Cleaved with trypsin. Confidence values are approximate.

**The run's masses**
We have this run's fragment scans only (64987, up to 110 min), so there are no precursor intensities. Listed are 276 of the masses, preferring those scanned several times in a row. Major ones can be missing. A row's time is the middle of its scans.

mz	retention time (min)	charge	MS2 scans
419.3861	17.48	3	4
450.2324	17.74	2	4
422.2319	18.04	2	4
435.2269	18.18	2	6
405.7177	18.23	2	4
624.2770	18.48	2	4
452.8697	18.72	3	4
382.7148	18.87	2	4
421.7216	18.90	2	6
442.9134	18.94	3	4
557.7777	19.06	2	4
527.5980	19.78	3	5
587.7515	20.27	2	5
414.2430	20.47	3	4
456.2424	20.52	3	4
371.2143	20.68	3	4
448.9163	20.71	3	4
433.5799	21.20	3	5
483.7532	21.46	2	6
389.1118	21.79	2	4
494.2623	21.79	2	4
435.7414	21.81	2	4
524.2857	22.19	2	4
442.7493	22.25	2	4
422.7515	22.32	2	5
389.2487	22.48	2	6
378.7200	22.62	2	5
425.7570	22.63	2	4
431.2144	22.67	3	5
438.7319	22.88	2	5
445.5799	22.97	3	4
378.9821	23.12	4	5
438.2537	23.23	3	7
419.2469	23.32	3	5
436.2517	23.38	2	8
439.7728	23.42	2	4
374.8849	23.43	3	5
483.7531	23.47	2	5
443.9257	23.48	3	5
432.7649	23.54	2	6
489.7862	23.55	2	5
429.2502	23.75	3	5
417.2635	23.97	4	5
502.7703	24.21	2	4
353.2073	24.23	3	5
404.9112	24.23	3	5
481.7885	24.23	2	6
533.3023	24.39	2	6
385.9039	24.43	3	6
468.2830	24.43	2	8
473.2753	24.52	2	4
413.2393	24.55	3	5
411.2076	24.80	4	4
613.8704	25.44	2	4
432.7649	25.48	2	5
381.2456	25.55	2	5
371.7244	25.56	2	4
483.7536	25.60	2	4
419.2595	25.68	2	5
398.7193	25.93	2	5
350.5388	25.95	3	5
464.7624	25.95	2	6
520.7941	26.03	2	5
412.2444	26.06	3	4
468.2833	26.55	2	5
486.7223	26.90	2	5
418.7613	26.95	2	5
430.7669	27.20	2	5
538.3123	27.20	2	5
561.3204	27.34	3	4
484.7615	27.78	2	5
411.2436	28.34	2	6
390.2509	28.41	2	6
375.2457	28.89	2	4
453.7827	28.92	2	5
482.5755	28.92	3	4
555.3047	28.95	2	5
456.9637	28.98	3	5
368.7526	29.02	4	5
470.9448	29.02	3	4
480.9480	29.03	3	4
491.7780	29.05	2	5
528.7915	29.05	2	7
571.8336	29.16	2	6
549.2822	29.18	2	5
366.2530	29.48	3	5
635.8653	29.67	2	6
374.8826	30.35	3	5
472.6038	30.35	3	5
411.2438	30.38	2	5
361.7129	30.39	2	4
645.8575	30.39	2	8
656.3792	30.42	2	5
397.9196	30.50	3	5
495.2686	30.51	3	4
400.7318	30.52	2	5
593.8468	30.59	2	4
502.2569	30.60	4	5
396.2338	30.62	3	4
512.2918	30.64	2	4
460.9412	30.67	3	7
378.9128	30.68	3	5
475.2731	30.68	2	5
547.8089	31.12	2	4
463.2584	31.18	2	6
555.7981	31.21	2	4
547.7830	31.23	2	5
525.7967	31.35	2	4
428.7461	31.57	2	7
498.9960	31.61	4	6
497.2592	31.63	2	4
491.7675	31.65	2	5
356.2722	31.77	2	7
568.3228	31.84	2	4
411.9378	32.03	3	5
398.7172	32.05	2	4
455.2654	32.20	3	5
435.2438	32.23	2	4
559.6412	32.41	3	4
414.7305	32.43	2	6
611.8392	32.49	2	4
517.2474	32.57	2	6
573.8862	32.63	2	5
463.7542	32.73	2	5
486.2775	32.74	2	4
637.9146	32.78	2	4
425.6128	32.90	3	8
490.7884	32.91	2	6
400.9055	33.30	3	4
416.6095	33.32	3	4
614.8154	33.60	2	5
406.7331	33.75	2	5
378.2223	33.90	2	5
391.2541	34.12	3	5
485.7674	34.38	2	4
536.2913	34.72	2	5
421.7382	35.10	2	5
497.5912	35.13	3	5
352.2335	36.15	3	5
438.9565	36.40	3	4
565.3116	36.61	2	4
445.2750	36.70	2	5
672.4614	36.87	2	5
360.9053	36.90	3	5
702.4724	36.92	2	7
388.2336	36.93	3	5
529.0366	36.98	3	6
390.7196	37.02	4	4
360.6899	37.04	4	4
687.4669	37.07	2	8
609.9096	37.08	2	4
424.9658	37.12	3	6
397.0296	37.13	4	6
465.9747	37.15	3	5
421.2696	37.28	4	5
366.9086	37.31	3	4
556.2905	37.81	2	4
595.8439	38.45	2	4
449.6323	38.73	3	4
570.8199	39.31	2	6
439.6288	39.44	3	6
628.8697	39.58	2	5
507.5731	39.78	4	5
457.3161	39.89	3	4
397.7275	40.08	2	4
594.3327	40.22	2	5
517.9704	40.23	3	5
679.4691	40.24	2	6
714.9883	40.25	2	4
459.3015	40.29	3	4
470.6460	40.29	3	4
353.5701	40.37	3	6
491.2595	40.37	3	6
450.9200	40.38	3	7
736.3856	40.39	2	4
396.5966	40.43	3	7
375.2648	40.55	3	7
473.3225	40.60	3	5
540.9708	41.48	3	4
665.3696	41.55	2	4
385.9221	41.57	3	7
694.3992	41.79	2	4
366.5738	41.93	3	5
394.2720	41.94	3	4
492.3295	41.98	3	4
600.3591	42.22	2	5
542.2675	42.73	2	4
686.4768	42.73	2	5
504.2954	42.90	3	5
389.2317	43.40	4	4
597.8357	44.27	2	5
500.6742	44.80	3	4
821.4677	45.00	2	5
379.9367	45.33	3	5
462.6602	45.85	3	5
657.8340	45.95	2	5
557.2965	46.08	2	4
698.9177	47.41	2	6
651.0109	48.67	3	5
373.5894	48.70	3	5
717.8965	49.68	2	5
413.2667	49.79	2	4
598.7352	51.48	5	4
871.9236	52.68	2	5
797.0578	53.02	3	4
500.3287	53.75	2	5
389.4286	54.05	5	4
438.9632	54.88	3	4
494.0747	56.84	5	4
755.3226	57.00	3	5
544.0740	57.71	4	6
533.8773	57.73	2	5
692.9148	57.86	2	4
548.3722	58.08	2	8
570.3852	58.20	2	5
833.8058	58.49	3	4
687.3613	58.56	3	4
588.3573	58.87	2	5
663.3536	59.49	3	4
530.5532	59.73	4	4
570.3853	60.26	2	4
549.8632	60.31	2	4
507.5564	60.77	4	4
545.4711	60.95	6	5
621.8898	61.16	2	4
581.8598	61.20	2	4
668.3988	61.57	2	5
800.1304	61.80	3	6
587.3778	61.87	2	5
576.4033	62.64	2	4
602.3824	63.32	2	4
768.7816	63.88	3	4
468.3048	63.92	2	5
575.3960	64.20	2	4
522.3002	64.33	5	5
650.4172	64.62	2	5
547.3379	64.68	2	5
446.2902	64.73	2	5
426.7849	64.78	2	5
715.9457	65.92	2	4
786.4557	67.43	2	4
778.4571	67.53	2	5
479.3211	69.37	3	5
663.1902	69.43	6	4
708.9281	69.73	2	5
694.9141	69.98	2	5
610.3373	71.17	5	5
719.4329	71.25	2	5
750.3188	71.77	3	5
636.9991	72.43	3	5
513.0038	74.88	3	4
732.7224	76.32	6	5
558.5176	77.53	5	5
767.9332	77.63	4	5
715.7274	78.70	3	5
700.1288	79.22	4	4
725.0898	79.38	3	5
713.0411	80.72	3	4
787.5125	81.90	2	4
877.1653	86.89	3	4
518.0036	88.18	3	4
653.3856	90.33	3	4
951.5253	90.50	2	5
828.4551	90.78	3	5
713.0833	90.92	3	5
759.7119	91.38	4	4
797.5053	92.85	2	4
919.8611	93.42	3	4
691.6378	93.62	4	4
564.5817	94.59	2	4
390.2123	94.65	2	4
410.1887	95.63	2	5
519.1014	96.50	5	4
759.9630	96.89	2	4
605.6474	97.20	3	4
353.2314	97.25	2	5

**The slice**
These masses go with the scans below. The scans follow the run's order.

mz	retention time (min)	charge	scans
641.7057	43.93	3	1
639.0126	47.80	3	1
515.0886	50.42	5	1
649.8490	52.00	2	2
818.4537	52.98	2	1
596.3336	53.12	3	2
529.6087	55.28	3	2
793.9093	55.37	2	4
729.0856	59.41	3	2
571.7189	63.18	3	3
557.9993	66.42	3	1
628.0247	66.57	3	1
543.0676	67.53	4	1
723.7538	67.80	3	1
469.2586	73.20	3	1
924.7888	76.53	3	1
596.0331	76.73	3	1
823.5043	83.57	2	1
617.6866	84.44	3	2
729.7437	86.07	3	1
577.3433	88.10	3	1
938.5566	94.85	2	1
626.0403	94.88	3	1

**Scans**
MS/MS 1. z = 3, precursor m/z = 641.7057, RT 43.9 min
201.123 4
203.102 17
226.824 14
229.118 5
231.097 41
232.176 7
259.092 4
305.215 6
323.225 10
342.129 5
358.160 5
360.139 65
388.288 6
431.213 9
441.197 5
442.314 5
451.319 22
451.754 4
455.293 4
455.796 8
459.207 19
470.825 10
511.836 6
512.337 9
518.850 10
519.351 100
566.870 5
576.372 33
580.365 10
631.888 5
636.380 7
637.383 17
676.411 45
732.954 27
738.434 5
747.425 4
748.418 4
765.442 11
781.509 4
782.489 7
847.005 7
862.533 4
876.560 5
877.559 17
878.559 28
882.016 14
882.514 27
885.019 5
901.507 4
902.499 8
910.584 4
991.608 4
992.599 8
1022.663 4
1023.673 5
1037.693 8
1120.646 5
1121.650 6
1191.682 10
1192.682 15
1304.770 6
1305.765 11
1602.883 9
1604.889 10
Matched peaks:
451.32 y1
442.31 y2^2
470.83 y3^2
1037.69 y4
519.35 y4^2
576.37 y5^2
676.41 y7^2
732.95 y8^2
782.49 y9^2
847.01 y10^2
231.10 b2
360.14 b3
459.21 b4
631.89 y6-18^2
342.13 b3-18
441.20 b4-18
203.10 a2
431.21 a4
201.12 internal EV-28
229.12 internal EV
259.09 internal EE
358.16 internal EEV
305.22 whole tag
Peptide candidates:
#1 TEEVIAENPGK(tmtpro)K(tmtpro) [99%]

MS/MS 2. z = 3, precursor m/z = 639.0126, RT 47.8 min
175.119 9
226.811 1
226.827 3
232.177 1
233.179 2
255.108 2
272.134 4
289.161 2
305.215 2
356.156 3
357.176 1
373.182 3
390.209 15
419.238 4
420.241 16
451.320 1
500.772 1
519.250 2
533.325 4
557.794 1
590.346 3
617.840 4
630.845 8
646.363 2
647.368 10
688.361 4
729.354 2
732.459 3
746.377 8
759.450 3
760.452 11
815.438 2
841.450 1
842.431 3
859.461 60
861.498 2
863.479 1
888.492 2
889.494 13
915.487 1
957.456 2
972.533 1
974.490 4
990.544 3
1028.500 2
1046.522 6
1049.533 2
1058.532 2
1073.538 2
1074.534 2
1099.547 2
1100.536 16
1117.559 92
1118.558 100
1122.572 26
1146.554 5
Matched peaks:
175.12 y1
688.36 y6
915.49 y8
863.48 b5
500.77 b6^2
557.79 b7^2
305.22 whole tag
Peptide candidates:
#1 (tmtpro)-QLETSHNIPSESLR [40%]
Probable co-eluting peptide: (tmtpro)-DIGGLETNR/2 at m/z 639.85, with y2 289.16, y3 390.21, y4 519.25, b2 533.33, b3 590.35, b4 647.37, y7 746.38, b5 760.45, y8 859.46, b6 889.49, b7 990.54

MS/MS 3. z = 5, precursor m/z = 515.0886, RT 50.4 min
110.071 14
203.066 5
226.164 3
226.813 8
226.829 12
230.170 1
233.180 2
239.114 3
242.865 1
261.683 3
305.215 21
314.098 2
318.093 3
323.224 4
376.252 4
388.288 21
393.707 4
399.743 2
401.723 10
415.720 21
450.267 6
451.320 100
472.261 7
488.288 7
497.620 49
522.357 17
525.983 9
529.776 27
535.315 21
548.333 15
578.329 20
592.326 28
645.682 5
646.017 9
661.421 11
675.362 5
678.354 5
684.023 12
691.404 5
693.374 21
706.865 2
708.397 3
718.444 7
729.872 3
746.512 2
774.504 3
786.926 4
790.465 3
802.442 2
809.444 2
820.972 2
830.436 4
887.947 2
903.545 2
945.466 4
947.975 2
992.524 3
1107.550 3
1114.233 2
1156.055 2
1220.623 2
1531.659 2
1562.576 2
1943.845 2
Matched peaks:
451.32 y1
226.16 y1^2
522.36 y2
261.68 y2^2
376.25 b1
592.33 b3
693.37 b4
830.44 b5
415.72 b5^2
472.26 b6^2
529.78 b7^2
497.62 b8^3
535.32 b9^3
578.33 b10^3
645.68 b12^3
684.02 b13^3
675.36 b4-18
802.44 a5
203.07 internal SD
239.11 internal TH
318.09 internal SDD
548.33 internal DK(tmtpro)
661.42 internal LDK(tmtpro)
774.50 internal LDK(tmtpro)I
790.47 internal DK(tmtpro)IE
110.07 immonium H
305.22 whole tag
646.02 b12^3 13C
Peptide candidates:
#1 (tmtpro)-ATDTHLDK(tmtpro)IESDDAK(tmtpro) [99%]

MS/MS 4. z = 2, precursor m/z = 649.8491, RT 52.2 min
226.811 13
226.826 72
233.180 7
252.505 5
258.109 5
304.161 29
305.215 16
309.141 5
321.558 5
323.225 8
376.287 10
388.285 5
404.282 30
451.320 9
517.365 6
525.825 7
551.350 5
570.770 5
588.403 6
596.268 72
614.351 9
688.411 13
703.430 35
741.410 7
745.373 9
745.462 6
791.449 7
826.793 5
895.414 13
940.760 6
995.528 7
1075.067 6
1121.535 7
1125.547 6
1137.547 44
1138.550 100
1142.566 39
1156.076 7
Matched peaks:
304.16 y2
596.27 y4
895.41 y7
404.28 b1
517.37 b2
588.40 b3
703.43 b4
995.53 b6
376.29 a1
305.22 whole tag
Peptide candidates:
#1 (tmtpro)-VIADYEER [98%]

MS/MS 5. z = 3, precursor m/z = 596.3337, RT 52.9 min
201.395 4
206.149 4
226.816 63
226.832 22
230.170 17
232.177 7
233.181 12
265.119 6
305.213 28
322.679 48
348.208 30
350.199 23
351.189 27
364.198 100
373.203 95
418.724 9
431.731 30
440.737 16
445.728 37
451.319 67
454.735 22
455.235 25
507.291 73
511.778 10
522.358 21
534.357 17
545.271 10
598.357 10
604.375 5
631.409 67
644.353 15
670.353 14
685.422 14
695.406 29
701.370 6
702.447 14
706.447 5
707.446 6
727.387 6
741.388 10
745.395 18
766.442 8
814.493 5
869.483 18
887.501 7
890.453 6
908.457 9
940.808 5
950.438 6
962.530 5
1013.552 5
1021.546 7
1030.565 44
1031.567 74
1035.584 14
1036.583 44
Matched peaks:
451.32 y1
598.36 y2
695.41 y3
348.21 y3^2
766.44 y4
507.29 b2
644.35 b3
322.68 b3^2
745.40 b4
373.20 b4^2
908.46 b5
454.74 b5^2
1021.55 b6
534.36 y2-64
631.41 y3-64
702.45 y4-64
727.39 b4-18
364.20 b4-18^2
890.45 b5-18
445.73 b5-18^2
265.12 internal TY
305.21 whole tag
455.24 b5^2 13C
Peptide candidates:
#1 (tmtpro)-AMHTYLAPM(ox)K(tmtpro) [99%]

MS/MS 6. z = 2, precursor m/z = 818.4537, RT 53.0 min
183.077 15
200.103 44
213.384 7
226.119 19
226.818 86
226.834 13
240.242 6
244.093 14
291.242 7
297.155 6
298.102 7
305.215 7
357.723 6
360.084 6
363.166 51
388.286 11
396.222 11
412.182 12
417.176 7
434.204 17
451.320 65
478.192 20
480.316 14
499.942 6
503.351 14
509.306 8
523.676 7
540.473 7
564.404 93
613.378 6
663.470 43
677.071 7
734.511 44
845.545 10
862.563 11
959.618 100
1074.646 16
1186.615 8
Matched peaks:
451.32 y1
564.40 y2
663.47 y3
734.51 y4
862.56 y5
959.62 y6
480.32 y6^2
1074.65 y7
200.10 b2
363.17 b3
434.20 b4
845.55 y5-17
183.08 b2-17
417.18 b4-17
226.12 internal PQ
244.09 internal QD
297.16 internal PQA
396.22 internal PQAV
412.18 internal AQDP
478.19 internal YAQD
509.31 internal PQAVL
305.22 whole tag
Peptide candidates:
#1 AQYAQDPQAVLK(tmtpro) [99%]

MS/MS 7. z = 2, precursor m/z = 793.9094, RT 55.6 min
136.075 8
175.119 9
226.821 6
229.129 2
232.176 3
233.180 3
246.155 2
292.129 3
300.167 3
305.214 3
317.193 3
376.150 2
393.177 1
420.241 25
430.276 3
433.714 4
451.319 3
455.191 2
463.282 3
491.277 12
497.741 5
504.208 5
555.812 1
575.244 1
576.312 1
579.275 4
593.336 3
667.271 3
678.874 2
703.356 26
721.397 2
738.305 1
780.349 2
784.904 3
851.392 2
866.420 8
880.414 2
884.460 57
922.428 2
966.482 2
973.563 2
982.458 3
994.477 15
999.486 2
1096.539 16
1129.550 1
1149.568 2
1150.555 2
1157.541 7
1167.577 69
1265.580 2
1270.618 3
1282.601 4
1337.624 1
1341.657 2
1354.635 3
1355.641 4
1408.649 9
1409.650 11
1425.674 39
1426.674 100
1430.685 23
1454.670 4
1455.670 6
Matched peaks:
175.12 y1
246.16 y2
317.19 y3
430.28 y4
593.34 y5
721.40 y6
884.46 y7
999.49 y8
1096.54 y9
1167.58 y10
420.24 b1
491.28 b2
703.36 b4
866.42 b5
994.48 b6
1157.54 b7
1270.62 b8
1341.66 b9
229.13 y2-17
300.17 y3-17
576.31 y5-17
982.46 y8-17
1149.57 y10-18
1150.56 y10-17
463.28 a2
966.48 a6
1129.55 a7
784.90 prec-18^2
292.13 internal YQ
376.15 internal PDY
455.19 internal YQY
504.21 internal PDYQ
667.27 internal PDYQY
780.35 internal PDYQYL
136.08 immonium Y
305.21 whole tag
Peptide candidates:
#1 (tmtpro)-DAPDYQYLAAR [99%]

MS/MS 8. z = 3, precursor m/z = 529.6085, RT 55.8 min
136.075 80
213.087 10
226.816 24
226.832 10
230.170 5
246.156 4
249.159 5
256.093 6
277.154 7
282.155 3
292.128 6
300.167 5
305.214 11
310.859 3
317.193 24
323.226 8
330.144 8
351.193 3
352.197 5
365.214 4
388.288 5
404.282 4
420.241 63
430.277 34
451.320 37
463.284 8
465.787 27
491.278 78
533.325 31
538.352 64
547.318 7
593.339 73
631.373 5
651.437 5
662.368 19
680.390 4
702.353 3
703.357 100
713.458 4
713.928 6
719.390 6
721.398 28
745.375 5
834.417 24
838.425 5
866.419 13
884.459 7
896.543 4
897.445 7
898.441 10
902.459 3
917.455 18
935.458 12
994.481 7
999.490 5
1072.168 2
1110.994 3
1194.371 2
The same neutral mass as scan 7, in a different charge state and at about the same time. The peaks in common include that scan's b6, y2, y3, y4, y5, y6, y7 and y8.
Matched peaks:
246.16 y2
317.19 y3
430.28 y4
593.34 y5
721.40 y6
884.46 y7
999.49 y8
420.24 b1
491.28 b2
703.36 b4
866.42 b5
994.48 b6
300.17 y3-17
463.28 a2
838.43 a5
213.09 internal PD
249.16 internal YL-28
277.15 internal YL
292.13 internal YQ
136.08 immonium Y
305.21 whole tag
Peptide candidates:
#1 (tmtpro)-DAPDYQYLAAR [99%]

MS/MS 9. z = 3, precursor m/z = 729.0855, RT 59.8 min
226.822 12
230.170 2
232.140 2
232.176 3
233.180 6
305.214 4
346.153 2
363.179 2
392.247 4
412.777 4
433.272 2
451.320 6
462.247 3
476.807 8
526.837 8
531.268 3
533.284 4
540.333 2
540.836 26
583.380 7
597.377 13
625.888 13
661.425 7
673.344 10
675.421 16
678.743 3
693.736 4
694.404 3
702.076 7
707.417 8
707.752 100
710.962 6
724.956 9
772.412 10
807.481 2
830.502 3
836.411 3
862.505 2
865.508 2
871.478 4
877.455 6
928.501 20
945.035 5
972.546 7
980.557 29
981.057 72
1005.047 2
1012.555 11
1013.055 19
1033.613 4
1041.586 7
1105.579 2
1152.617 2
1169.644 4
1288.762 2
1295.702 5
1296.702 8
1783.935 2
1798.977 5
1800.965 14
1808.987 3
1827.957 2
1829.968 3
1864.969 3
Matched peaks:
232.14 y2
363.18 y3
462.25 y4
533.28 y5
836.41 y8
1105.58 y11
392.25 b1
412.78 b2^2
476.81 b3^2
540.84 b4^2
597.38 b5^2
625.89 b6^2
675.42 b7^2
724.96 b8^2
862.51 b11^2
346.15 y3-17
673.34 y7-64
772.41 y8-64
871.48 y9-64
928.50 y10-64
1041.59 y11-64
1169.64 y12-64
707.75 prec-64^3
305.21 whole tag
Peptide candidates:
#1 (tmtpro)-SK(tmtpro)QQIGVVGM(ox)AVMGR [99%]

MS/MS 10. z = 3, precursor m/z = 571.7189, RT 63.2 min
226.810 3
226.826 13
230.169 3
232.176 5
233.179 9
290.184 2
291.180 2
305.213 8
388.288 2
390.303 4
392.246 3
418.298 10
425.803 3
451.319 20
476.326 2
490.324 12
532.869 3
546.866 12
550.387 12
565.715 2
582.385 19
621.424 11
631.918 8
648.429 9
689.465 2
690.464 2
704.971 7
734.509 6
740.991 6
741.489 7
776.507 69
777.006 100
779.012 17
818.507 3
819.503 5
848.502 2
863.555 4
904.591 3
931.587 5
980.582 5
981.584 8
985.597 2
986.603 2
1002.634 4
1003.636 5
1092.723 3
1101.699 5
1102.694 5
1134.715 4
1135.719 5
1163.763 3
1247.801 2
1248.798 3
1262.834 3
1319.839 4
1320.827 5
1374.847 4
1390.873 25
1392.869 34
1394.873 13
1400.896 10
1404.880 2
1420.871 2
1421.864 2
Matched peaks:
451.32 y1
550.39 y2
621.42 y3
734.51 y4
863.56 y5
648.43 y6^2
418.30 b1
425.80 b2^2
490.32 b3^2
1092.72 b4
546.87 b4^2
1163.76 b5
582.39 b5^2
1262.83 b6
631.92 b6^2
390.30 a1
565.72 prec-18^3
305.21 whole tag
Peptide candidates:
#1 (tmtpro)-IK(tmtpro)ELAVK(tmtpro) [99%]

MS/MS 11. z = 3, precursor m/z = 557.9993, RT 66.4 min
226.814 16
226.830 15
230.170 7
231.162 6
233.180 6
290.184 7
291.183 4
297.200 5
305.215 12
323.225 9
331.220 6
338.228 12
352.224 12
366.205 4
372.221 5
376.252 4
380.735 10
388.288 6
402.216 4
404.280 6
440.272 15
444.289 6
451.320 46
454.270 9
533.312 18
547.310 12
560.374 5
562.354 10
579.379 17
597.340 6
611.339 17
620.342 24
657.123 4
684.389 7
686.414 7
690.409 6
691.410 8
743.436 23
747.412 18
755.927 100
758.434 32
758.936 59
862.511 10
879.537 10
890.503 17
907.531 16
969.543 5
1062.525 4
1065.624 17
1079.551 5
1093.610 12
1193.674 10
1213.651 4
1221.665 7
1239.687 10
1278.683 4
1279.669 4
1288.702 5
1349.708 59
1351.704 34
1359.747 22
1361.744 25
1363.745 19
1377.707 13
Matched peaks:
451.32 y1
579.38 y2
969.54 y5
231.16 b1^2
352.22 b3^2
380.74 b4^2
907.53 b5
454.27 b5^2
1093.61 b6
547.31 b6^2
1221.67 b7
611.34 b7^2
562.35 y2-17
1193.67 y7-18
597.34 y7-18^2
686.41 b3-17
743.44 b4-17
372.22 b4-17^2
890.50 b5-17
879.54 a5
305.22 whole tag
Peptide candidates:
#1 (tmtpro)-RLEGFWQK(tmtpro) [99%]

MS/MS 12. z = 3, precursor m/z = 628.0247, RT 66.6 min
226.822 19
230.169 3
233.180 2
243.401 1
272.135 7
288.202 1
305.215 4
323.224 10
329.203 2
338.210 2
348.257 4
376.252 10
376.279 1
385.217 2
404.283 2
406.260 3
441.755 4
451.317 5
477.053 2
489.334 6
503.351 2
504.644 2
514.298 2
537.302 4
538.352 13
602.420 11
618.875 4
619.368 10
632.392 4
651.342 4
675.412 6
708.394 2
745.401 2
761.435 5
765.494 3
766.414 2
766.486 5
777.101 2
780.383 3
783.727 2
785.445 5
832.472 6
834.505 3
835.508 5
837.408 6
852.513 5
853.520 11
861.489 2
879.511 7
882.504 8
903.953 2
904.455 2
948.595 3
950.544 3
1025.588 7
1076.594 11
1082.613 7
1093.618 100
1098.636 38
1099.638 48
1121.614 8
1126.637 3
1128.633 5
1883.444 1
Matched peaks:
288.20 y2
514.30 y4
785.45 y7
882.50 y8
441.76 y8^2
404.28 b1
503.35 b2
632.39 b3
761.44 b4
832.47 b5
305.22 whole tag
Peptide candidates:
#1 (tmtpro)-VVEEAPAPGITPELR [90%]

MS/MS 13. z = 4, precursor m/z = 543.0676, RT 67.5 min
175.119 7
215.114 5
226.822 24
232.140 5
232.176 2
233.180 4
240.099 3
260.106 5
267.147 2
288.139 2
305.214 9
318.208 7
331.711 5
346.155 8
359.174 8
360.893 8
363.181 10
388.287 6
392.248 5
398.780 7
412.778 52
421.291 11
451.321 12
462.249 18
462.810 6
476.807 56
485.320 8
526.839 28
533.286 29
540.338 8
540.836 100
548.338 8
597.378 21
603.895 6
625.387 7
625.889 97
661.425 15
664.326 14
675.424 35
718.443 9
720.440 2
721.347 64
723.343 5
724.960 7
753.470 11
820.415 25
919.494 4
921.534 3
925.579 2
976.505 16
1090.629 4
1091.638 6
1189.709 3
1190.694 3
Compared with scan 9, this peptide measures about 15.99 Da lighter. Recurring here: that scan's b5^2, b6^2, b7^2, b8^2, y2, y3, y4 and y5. Moved by the same mass: scan 9's y8 to 820.42.
Matched peaks:
175.12 y1
232.14 y2
363.18 y3
462.25 y4
533.29 y5
267.15 y5^2
664.33 y6
721.35 y7
820.42 y8
976.51 y10
392.25 b1
412.78 b2^2
476.81 b3^2
540.84 b4^2
597.38 b5^2
625.89 b6^2
675.42 b7^2
724.96 b8^2
753.47 b9^2
215.11 y2-17
346.16 y3-17
260.11 internal GMA
288.14 internal VGM
359.17 internal VGMA
305.21 whole tag
Peptide candidates:
#1 (tmtpro)-SK(tmtpro)QQIGVVGMAVMGR [99%]

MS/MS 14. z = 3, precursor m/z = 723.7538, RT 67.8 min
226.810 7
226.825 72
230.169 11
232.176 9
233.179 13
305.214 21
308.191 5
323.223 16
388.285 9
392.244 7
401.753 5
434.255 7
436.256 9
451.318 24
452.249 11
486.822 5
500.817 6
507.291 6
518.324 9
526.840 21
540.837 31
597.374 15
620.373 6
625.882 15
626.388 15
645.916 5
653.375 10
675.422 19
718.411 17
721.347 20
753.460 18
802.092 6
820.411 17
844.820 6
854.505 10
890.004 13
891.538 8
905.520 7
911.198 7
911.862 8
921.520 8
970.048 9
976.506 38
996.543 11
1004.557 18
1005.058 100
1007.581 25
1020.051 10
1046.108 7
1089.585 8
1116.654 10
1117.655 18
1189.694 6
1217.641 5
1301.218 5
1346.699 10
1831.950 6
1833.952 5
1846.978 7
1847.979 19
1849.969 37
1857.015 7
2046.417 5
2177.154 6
Same neutral mass as scan 13, in a different charge state and at about the same time. Shared peaks include that scan's b4^2, b5^2, b6^2, b7^2, b9^2, y7, y8 and y10.
Matched peaks:
721.35 y7
820.41 y8
976.51 y10
1089.59 y11
1217.64 y12
392.24 b1
540.84 b4^2
597.37 b5^2
625.88 b6^2
675.42 b7^2
753.46 b9^2
854.51 b11^2
305.21 whole tag
626.39 b6^2 13C
Peptide candidates:
#1 (tmtpro)-SK(tmtpro)QQIGVVGMAVMGR [99%]

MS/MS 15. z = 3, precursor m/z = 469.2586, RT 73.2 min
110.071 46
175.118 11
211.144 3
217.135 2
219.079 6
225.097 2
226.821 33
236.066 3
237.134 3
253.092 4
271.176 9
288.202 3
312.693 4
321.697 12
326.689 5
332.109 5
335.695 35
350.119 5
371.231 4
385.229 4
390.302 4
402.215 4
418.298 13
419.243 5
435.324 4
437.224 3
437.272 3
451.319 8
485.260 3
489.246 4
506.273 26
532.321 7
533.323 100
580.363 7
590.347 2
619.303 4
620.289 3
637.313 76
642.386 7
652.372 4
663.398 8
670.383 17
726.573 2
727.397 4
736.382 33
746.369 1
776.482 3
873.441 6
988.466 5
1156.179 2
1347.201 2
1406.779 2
Matched peaks:
175.12 y1
288.20 y2
419.24 y3
506.27 y4
637.31 y5
736.38 y6
873.44 y7
437.22 y7^2
988.47 y8
418.30 b1
533.32 b2
670.38 b3
335.70 b3^2
385.23 b4^2
271.18 y2-17
402.22 y3-17
489.25 y4-17
619.30 y5-18
620.29 y5-17
652.37 b3-18
326.69 b3-18^2
485.26 b6-18^2
390.30 a1
642.39 a3
219.08 internal MS
225.10 internal DH-28
237.13 internal HV
253.09 internal DH
332.11 internal MSM-18
350.12 internal MSM
110.07 immonium H
Peptide candidates:
#1 (tmtpro)-IDHVMSMLR [99%]

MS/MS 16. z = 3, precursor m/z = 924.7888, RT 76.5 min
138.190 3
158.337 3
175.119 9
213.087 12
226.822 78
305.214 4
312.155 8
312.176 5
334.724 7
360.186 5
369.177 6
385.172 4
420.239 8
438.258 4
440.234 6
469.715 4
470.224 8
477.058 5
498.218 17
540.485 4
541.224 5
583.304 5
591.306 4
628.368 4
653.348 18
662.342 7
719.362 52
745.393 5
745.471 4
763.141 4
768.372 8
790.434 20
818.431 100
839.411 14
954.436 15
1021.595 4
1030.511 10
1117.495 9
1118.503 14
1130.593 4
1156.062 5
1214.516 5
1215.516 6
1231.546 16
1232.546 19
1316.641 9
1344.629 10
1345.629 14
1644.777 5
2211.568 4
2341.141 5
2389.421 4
Matched peaks:
175.12 y1
312.18 y2
440.23 y3
653.35 y5
768.37 y6
839.41 y7
954.44 y8
1117.50 y9
1231.55 y10
1344.63 y11
420.24 b1
591.31 b3
662.34 b4
719.36 b5
818.43 b6
1030.51 b8
1214.52 y10-17
790.43 a6
213.09 internal PD
312.16 internal VPD
369.18 internal GVPD
498.22 internal PDVGE
305.21 whole tag
1215.52 y10-17 13C
1232.55 y10 13C
1345.63 y11 13C
Peptide candidates:
#1 (tmtpro)-DNGAGVPDVGELLNYDADNVQHR [99%]

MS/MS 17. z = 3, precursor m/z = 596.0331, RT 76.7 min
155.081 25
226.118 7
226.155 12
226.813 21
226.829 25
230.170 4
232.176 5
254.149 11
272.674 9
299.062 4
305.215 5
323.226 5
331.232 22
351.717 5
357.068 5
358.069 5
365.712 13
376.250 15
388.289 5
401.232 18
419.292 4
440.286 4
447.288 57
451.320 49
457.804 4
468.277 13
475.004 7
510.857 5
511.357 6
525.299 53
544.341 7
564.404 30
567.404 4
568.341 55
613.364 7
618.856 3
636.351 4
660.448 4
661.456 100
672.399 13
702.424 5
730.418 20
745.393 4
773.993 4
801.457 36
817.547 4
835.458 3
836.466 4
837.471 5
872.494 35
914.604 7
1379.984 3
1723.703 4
Matched peaks:
451.32 y1
564.40 y2
661.46 y3
331.23 y3^2
817.55 y5
914.60 y6
457.80 y6^2
376.25 b1
447.29 b2
544.34 b3
730.42 b4
801.46 b5
872.49 b6
613.36 y9-17^2
419.29 a2
702.42 a4
155.08 internal PG
226.12 internal APG
254.15 internal PGV
305.22 whole tag
Peptide candidates:
#1 (tmtpro)-AAPWAAPGVPLK(tmtpro) [99%]

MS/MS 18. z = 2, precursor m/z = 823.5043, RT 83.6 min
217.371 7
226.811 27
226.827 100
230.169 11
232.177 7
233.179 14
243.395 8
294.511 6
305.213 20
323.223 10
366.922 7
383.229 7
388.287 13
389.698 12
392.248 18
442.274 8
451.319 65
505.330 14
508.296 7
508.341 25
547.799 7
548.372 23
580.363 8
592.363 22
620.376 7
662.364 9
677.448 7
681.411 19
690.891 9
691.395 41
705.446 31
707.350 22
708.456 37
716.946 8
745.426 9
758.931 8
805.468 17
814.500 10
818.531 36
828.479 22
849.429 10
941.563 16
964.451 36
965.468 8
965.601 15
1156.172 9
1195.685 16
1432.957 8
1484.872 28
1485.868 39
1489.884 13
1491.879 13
Matched peaks:
451.32 y1
580.36 y2
681.41 y3
828.48 y4
941.56 y5
392.25 b1
505.33 b2
592.36 b3
705.45 b4
818.53 b5
965.60 b6
1195.69 b8
677.45 a4
814.50 prec-18^2
305.21 whole tag
Peptide candidates:
#1 (tmtpro)-SISLIFTEK(tmtpro) [99%]

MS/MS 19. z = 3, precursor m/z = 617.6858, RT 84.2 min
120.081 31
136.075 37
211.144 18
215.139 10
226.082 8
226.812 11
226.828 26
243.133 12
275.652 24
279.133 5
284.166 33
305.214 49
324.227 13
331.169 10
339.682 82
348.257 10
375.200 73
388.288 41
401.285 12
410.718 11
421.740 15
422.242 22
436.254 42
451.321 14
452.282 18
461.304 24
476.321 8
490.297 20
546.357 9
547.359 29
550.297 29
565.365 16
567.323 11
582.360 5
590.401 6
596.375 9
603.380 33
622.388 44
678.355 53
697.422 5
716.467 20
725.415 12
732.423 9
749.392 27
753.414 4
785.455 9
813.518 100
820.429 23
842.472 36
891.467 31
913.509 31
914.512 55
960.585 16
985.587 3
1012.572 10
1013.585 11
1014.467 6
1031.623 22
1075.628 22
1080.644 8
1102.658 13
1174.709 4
Matched peaks:
490.30 y4
603.38 y5
716.47 y6
813.52 y7
960.59 y8
1031.62 y9
1102.66 y10
436.25 b1
550.30 b2
678.36 b3
749.39 b4
820.43 b5
891.47 b6
324.23 internal PLI
120.08 immonium F
305.21 whole tag
Peptide candidates:
#1 (tmtpro)-MNQAAAFPLIITTR [99%]

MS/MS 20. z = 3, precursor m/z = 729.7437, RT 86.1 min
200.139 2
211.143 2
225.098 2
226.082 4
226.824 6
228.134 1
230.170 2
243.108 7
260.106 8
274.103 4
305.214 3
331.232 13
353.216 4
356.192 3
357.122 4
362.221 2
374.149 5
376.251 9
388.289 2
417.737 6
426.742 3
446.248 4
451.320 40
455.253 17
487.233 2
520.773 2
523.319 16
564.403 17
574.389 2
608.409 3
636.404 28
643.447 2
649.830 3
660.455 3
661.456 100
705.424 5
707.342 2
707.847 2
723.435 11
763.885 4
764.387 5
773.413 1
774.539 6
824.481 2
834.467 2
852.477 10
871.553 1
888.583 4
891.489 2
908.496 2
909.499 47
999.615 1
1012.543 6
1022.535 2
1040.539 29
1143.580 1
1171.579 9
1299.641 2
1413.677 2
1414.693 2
Matched peaks:
451.32 y1
564.40 y2
661.46 y3
331.23 y3^2
774.54 y4
888.58 y5
376.25 b1
523.32 b2
636.40 b3
723.44 b4
852.48 b5
909.50 b6
1040.54 b7
1171.58 b8
1299.64 b9
1413.68 b10
643.45 y3-18
871.55 y5-17
999.62 y6-17
705.42 b4-18
834.47 b5-18
891.49 b6-18
1022.54 b7-18
608.41 a3
824.48 a5
1012.54 a7
1143.58 a8
200.14 internal NL-28
211.14 internal LP
228.13 internal NL
243.11 internal QN
260.11 internal MQ
274.10 internal SEG
356.19 internal QNL
374.15 internal MQN
487.23 internal MQNL
305.21 whole tag
1414.69 b10 13C
Peptide candidates:
#1 (tmtpro)-AFISEGMMQNLPLK(tmtpro) [99%]

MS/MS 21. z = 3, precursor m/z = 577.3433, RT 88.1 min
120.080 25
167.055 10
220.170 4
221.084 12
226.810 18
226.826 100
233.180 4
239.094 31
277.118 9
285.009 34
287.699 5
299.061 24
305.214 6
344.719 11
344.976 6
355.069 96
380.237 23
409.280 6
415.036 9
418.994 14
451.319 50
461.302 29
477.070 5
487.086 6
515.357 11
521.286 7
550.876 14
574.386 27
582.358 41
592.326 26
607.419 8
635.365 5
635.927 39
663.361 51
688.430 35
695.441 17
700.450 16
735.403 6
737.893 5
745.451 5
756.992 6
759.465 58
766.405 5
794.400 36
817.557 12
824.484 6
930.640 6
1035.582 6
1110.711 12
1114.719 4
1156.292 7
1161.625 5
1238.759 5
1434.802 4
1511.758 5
Matched peaks:
451.32 y1
582.36 y2
695.44 y3
824.48 y4
635.37 y8^2
461.30 b2
574.39 b3
688.43 b4
759.47 b5
1035.58 b7
120.08 immonium F
305.21 whole tag
Peptide candidates:
#1 (tmtpro)-GVLNAFELMK(tmtpro) [99%]

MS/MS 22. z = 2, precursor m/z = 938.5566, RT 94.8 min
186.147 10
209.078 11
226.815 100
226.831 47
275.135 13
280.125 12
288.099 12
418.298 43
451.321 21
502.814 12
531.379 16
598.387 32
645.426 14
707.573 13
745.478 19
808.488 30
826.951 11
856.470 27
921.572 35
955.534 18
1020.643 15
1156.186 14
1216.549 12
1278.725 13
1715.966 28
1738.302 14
Matched peaks:
451.32 y1
598.39 y2
856.47 y4
955.53 y5
418.30 b1
531.38 b2
645.43 b3
808.49 b4
921.57 b5
1020.64 b6
1278.73 b8
Peptide candidates:
#1 (tmtpro)-LINYLVEEFK(tmtpro) [99%]

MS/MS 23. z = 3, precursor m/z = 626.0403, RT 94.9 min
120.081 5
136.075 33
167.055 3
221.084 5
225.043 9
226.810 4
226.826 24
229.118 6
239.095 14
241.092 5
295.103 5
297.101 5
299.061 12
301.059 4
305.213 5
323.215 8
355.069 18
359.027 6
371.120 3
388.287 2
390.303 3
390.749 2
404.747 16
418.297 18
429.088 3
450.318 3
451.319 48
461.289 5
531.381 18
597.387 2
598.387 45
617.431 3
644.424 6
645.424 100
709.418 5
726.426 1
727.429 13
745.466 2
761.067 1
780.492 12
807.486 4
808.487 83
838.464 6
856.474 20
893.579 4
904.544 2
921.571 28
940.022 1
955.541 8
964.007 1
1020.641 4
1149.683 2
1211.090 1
The same neutral mass as scan 22, at another charge and at about the same time. The peaks in common include scan 22's b3, b4, b5, b6, y1, y2, y4 and y5.
Matched peaks:
451.32 y1
598.39 y2
727.43 y3
856.47 y4
955.54 y5
418.30 b1
531.38 b2
645.42 b3
808.49 b4
921.57 b5
1020.64 b6
1149.68 b7
709.42 y3-18
838.46 y4-18
904.54 b5-17
390.30 a1
617.43 a3
780.49 a4
893.58 a5
229.12 internal VE
120.08 immonium F
136.08 immonium Y
305.21 whole tag
Peptide candidates:
#1 (tmtpro)-LINYLVEEFK(tmtpro) [99%]

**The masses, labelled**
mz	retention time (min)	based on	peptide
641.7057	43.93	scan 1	TEEVIAENPGK(tmtpro)K(tmtpro)
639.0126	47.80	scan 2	(tmtpro)-QLETSHNIPSESLR (only a guess)
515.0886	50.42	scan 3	(tmtpro)-ATDTHLDK(tmtpro)IESDDAK(tmtpro)
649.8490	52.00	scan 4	(tmtpro)-VIADYEER
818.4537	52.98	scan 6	AQYAQDPQAVLK(tmtpro)
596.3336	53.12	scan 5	(tmtpro)-AMHTYLAPM(ox)K(tmtpro)
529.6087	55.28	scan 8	(tmtpro)-DAPDYQYLAAR
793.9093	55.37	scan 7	(tmtpro)-DAPDYQYLAAR
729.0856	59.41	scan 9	(tmtpro)-SK(tmtpro)QQIGVVGM(ox)AVMGR
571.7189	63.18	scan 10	(tmtpro)-IK(tmtpro)ELAVK(tmtpro)
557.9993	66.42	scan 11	(tmtpro)-RLEGFWQK(tmtpro)
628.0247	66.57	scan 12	(tmtpro)-VVEEAPAPGITPELR
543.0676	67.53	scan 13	(tmtpro)-SK(tmtpro)QQIGVVGMAVMGR
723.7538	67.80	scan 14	(tmtpro)-SK(tmtpro)QQIGVVGMAVMGR
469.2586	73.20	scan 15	(tmtpro)-IDHVMSMLR
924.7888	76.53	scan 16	(tmtpro)-DNGAGVPDVGELLNYDADNVQHR
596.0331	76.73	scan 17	(tmtpro)-AAPWAAPGVPLK(tmtpro)
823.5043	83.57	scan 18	(tmtpro)-SISLIFTEK(tmtpro)
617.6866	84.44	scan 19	(tmtpro)-MNQAAAFPLIITTR
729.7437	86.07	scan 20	(tmtpro)-AFISEGMMQNLPLK(tmtpro)
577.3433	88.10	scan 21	(tmtpro)-GVLNAFELMK(tmtpro)
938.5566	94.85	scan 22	(tmtpro)-LINYLVEEFK(tmtpro)
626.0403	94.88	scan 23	(tmtpro)-LINYLVEEFK(tmtpro)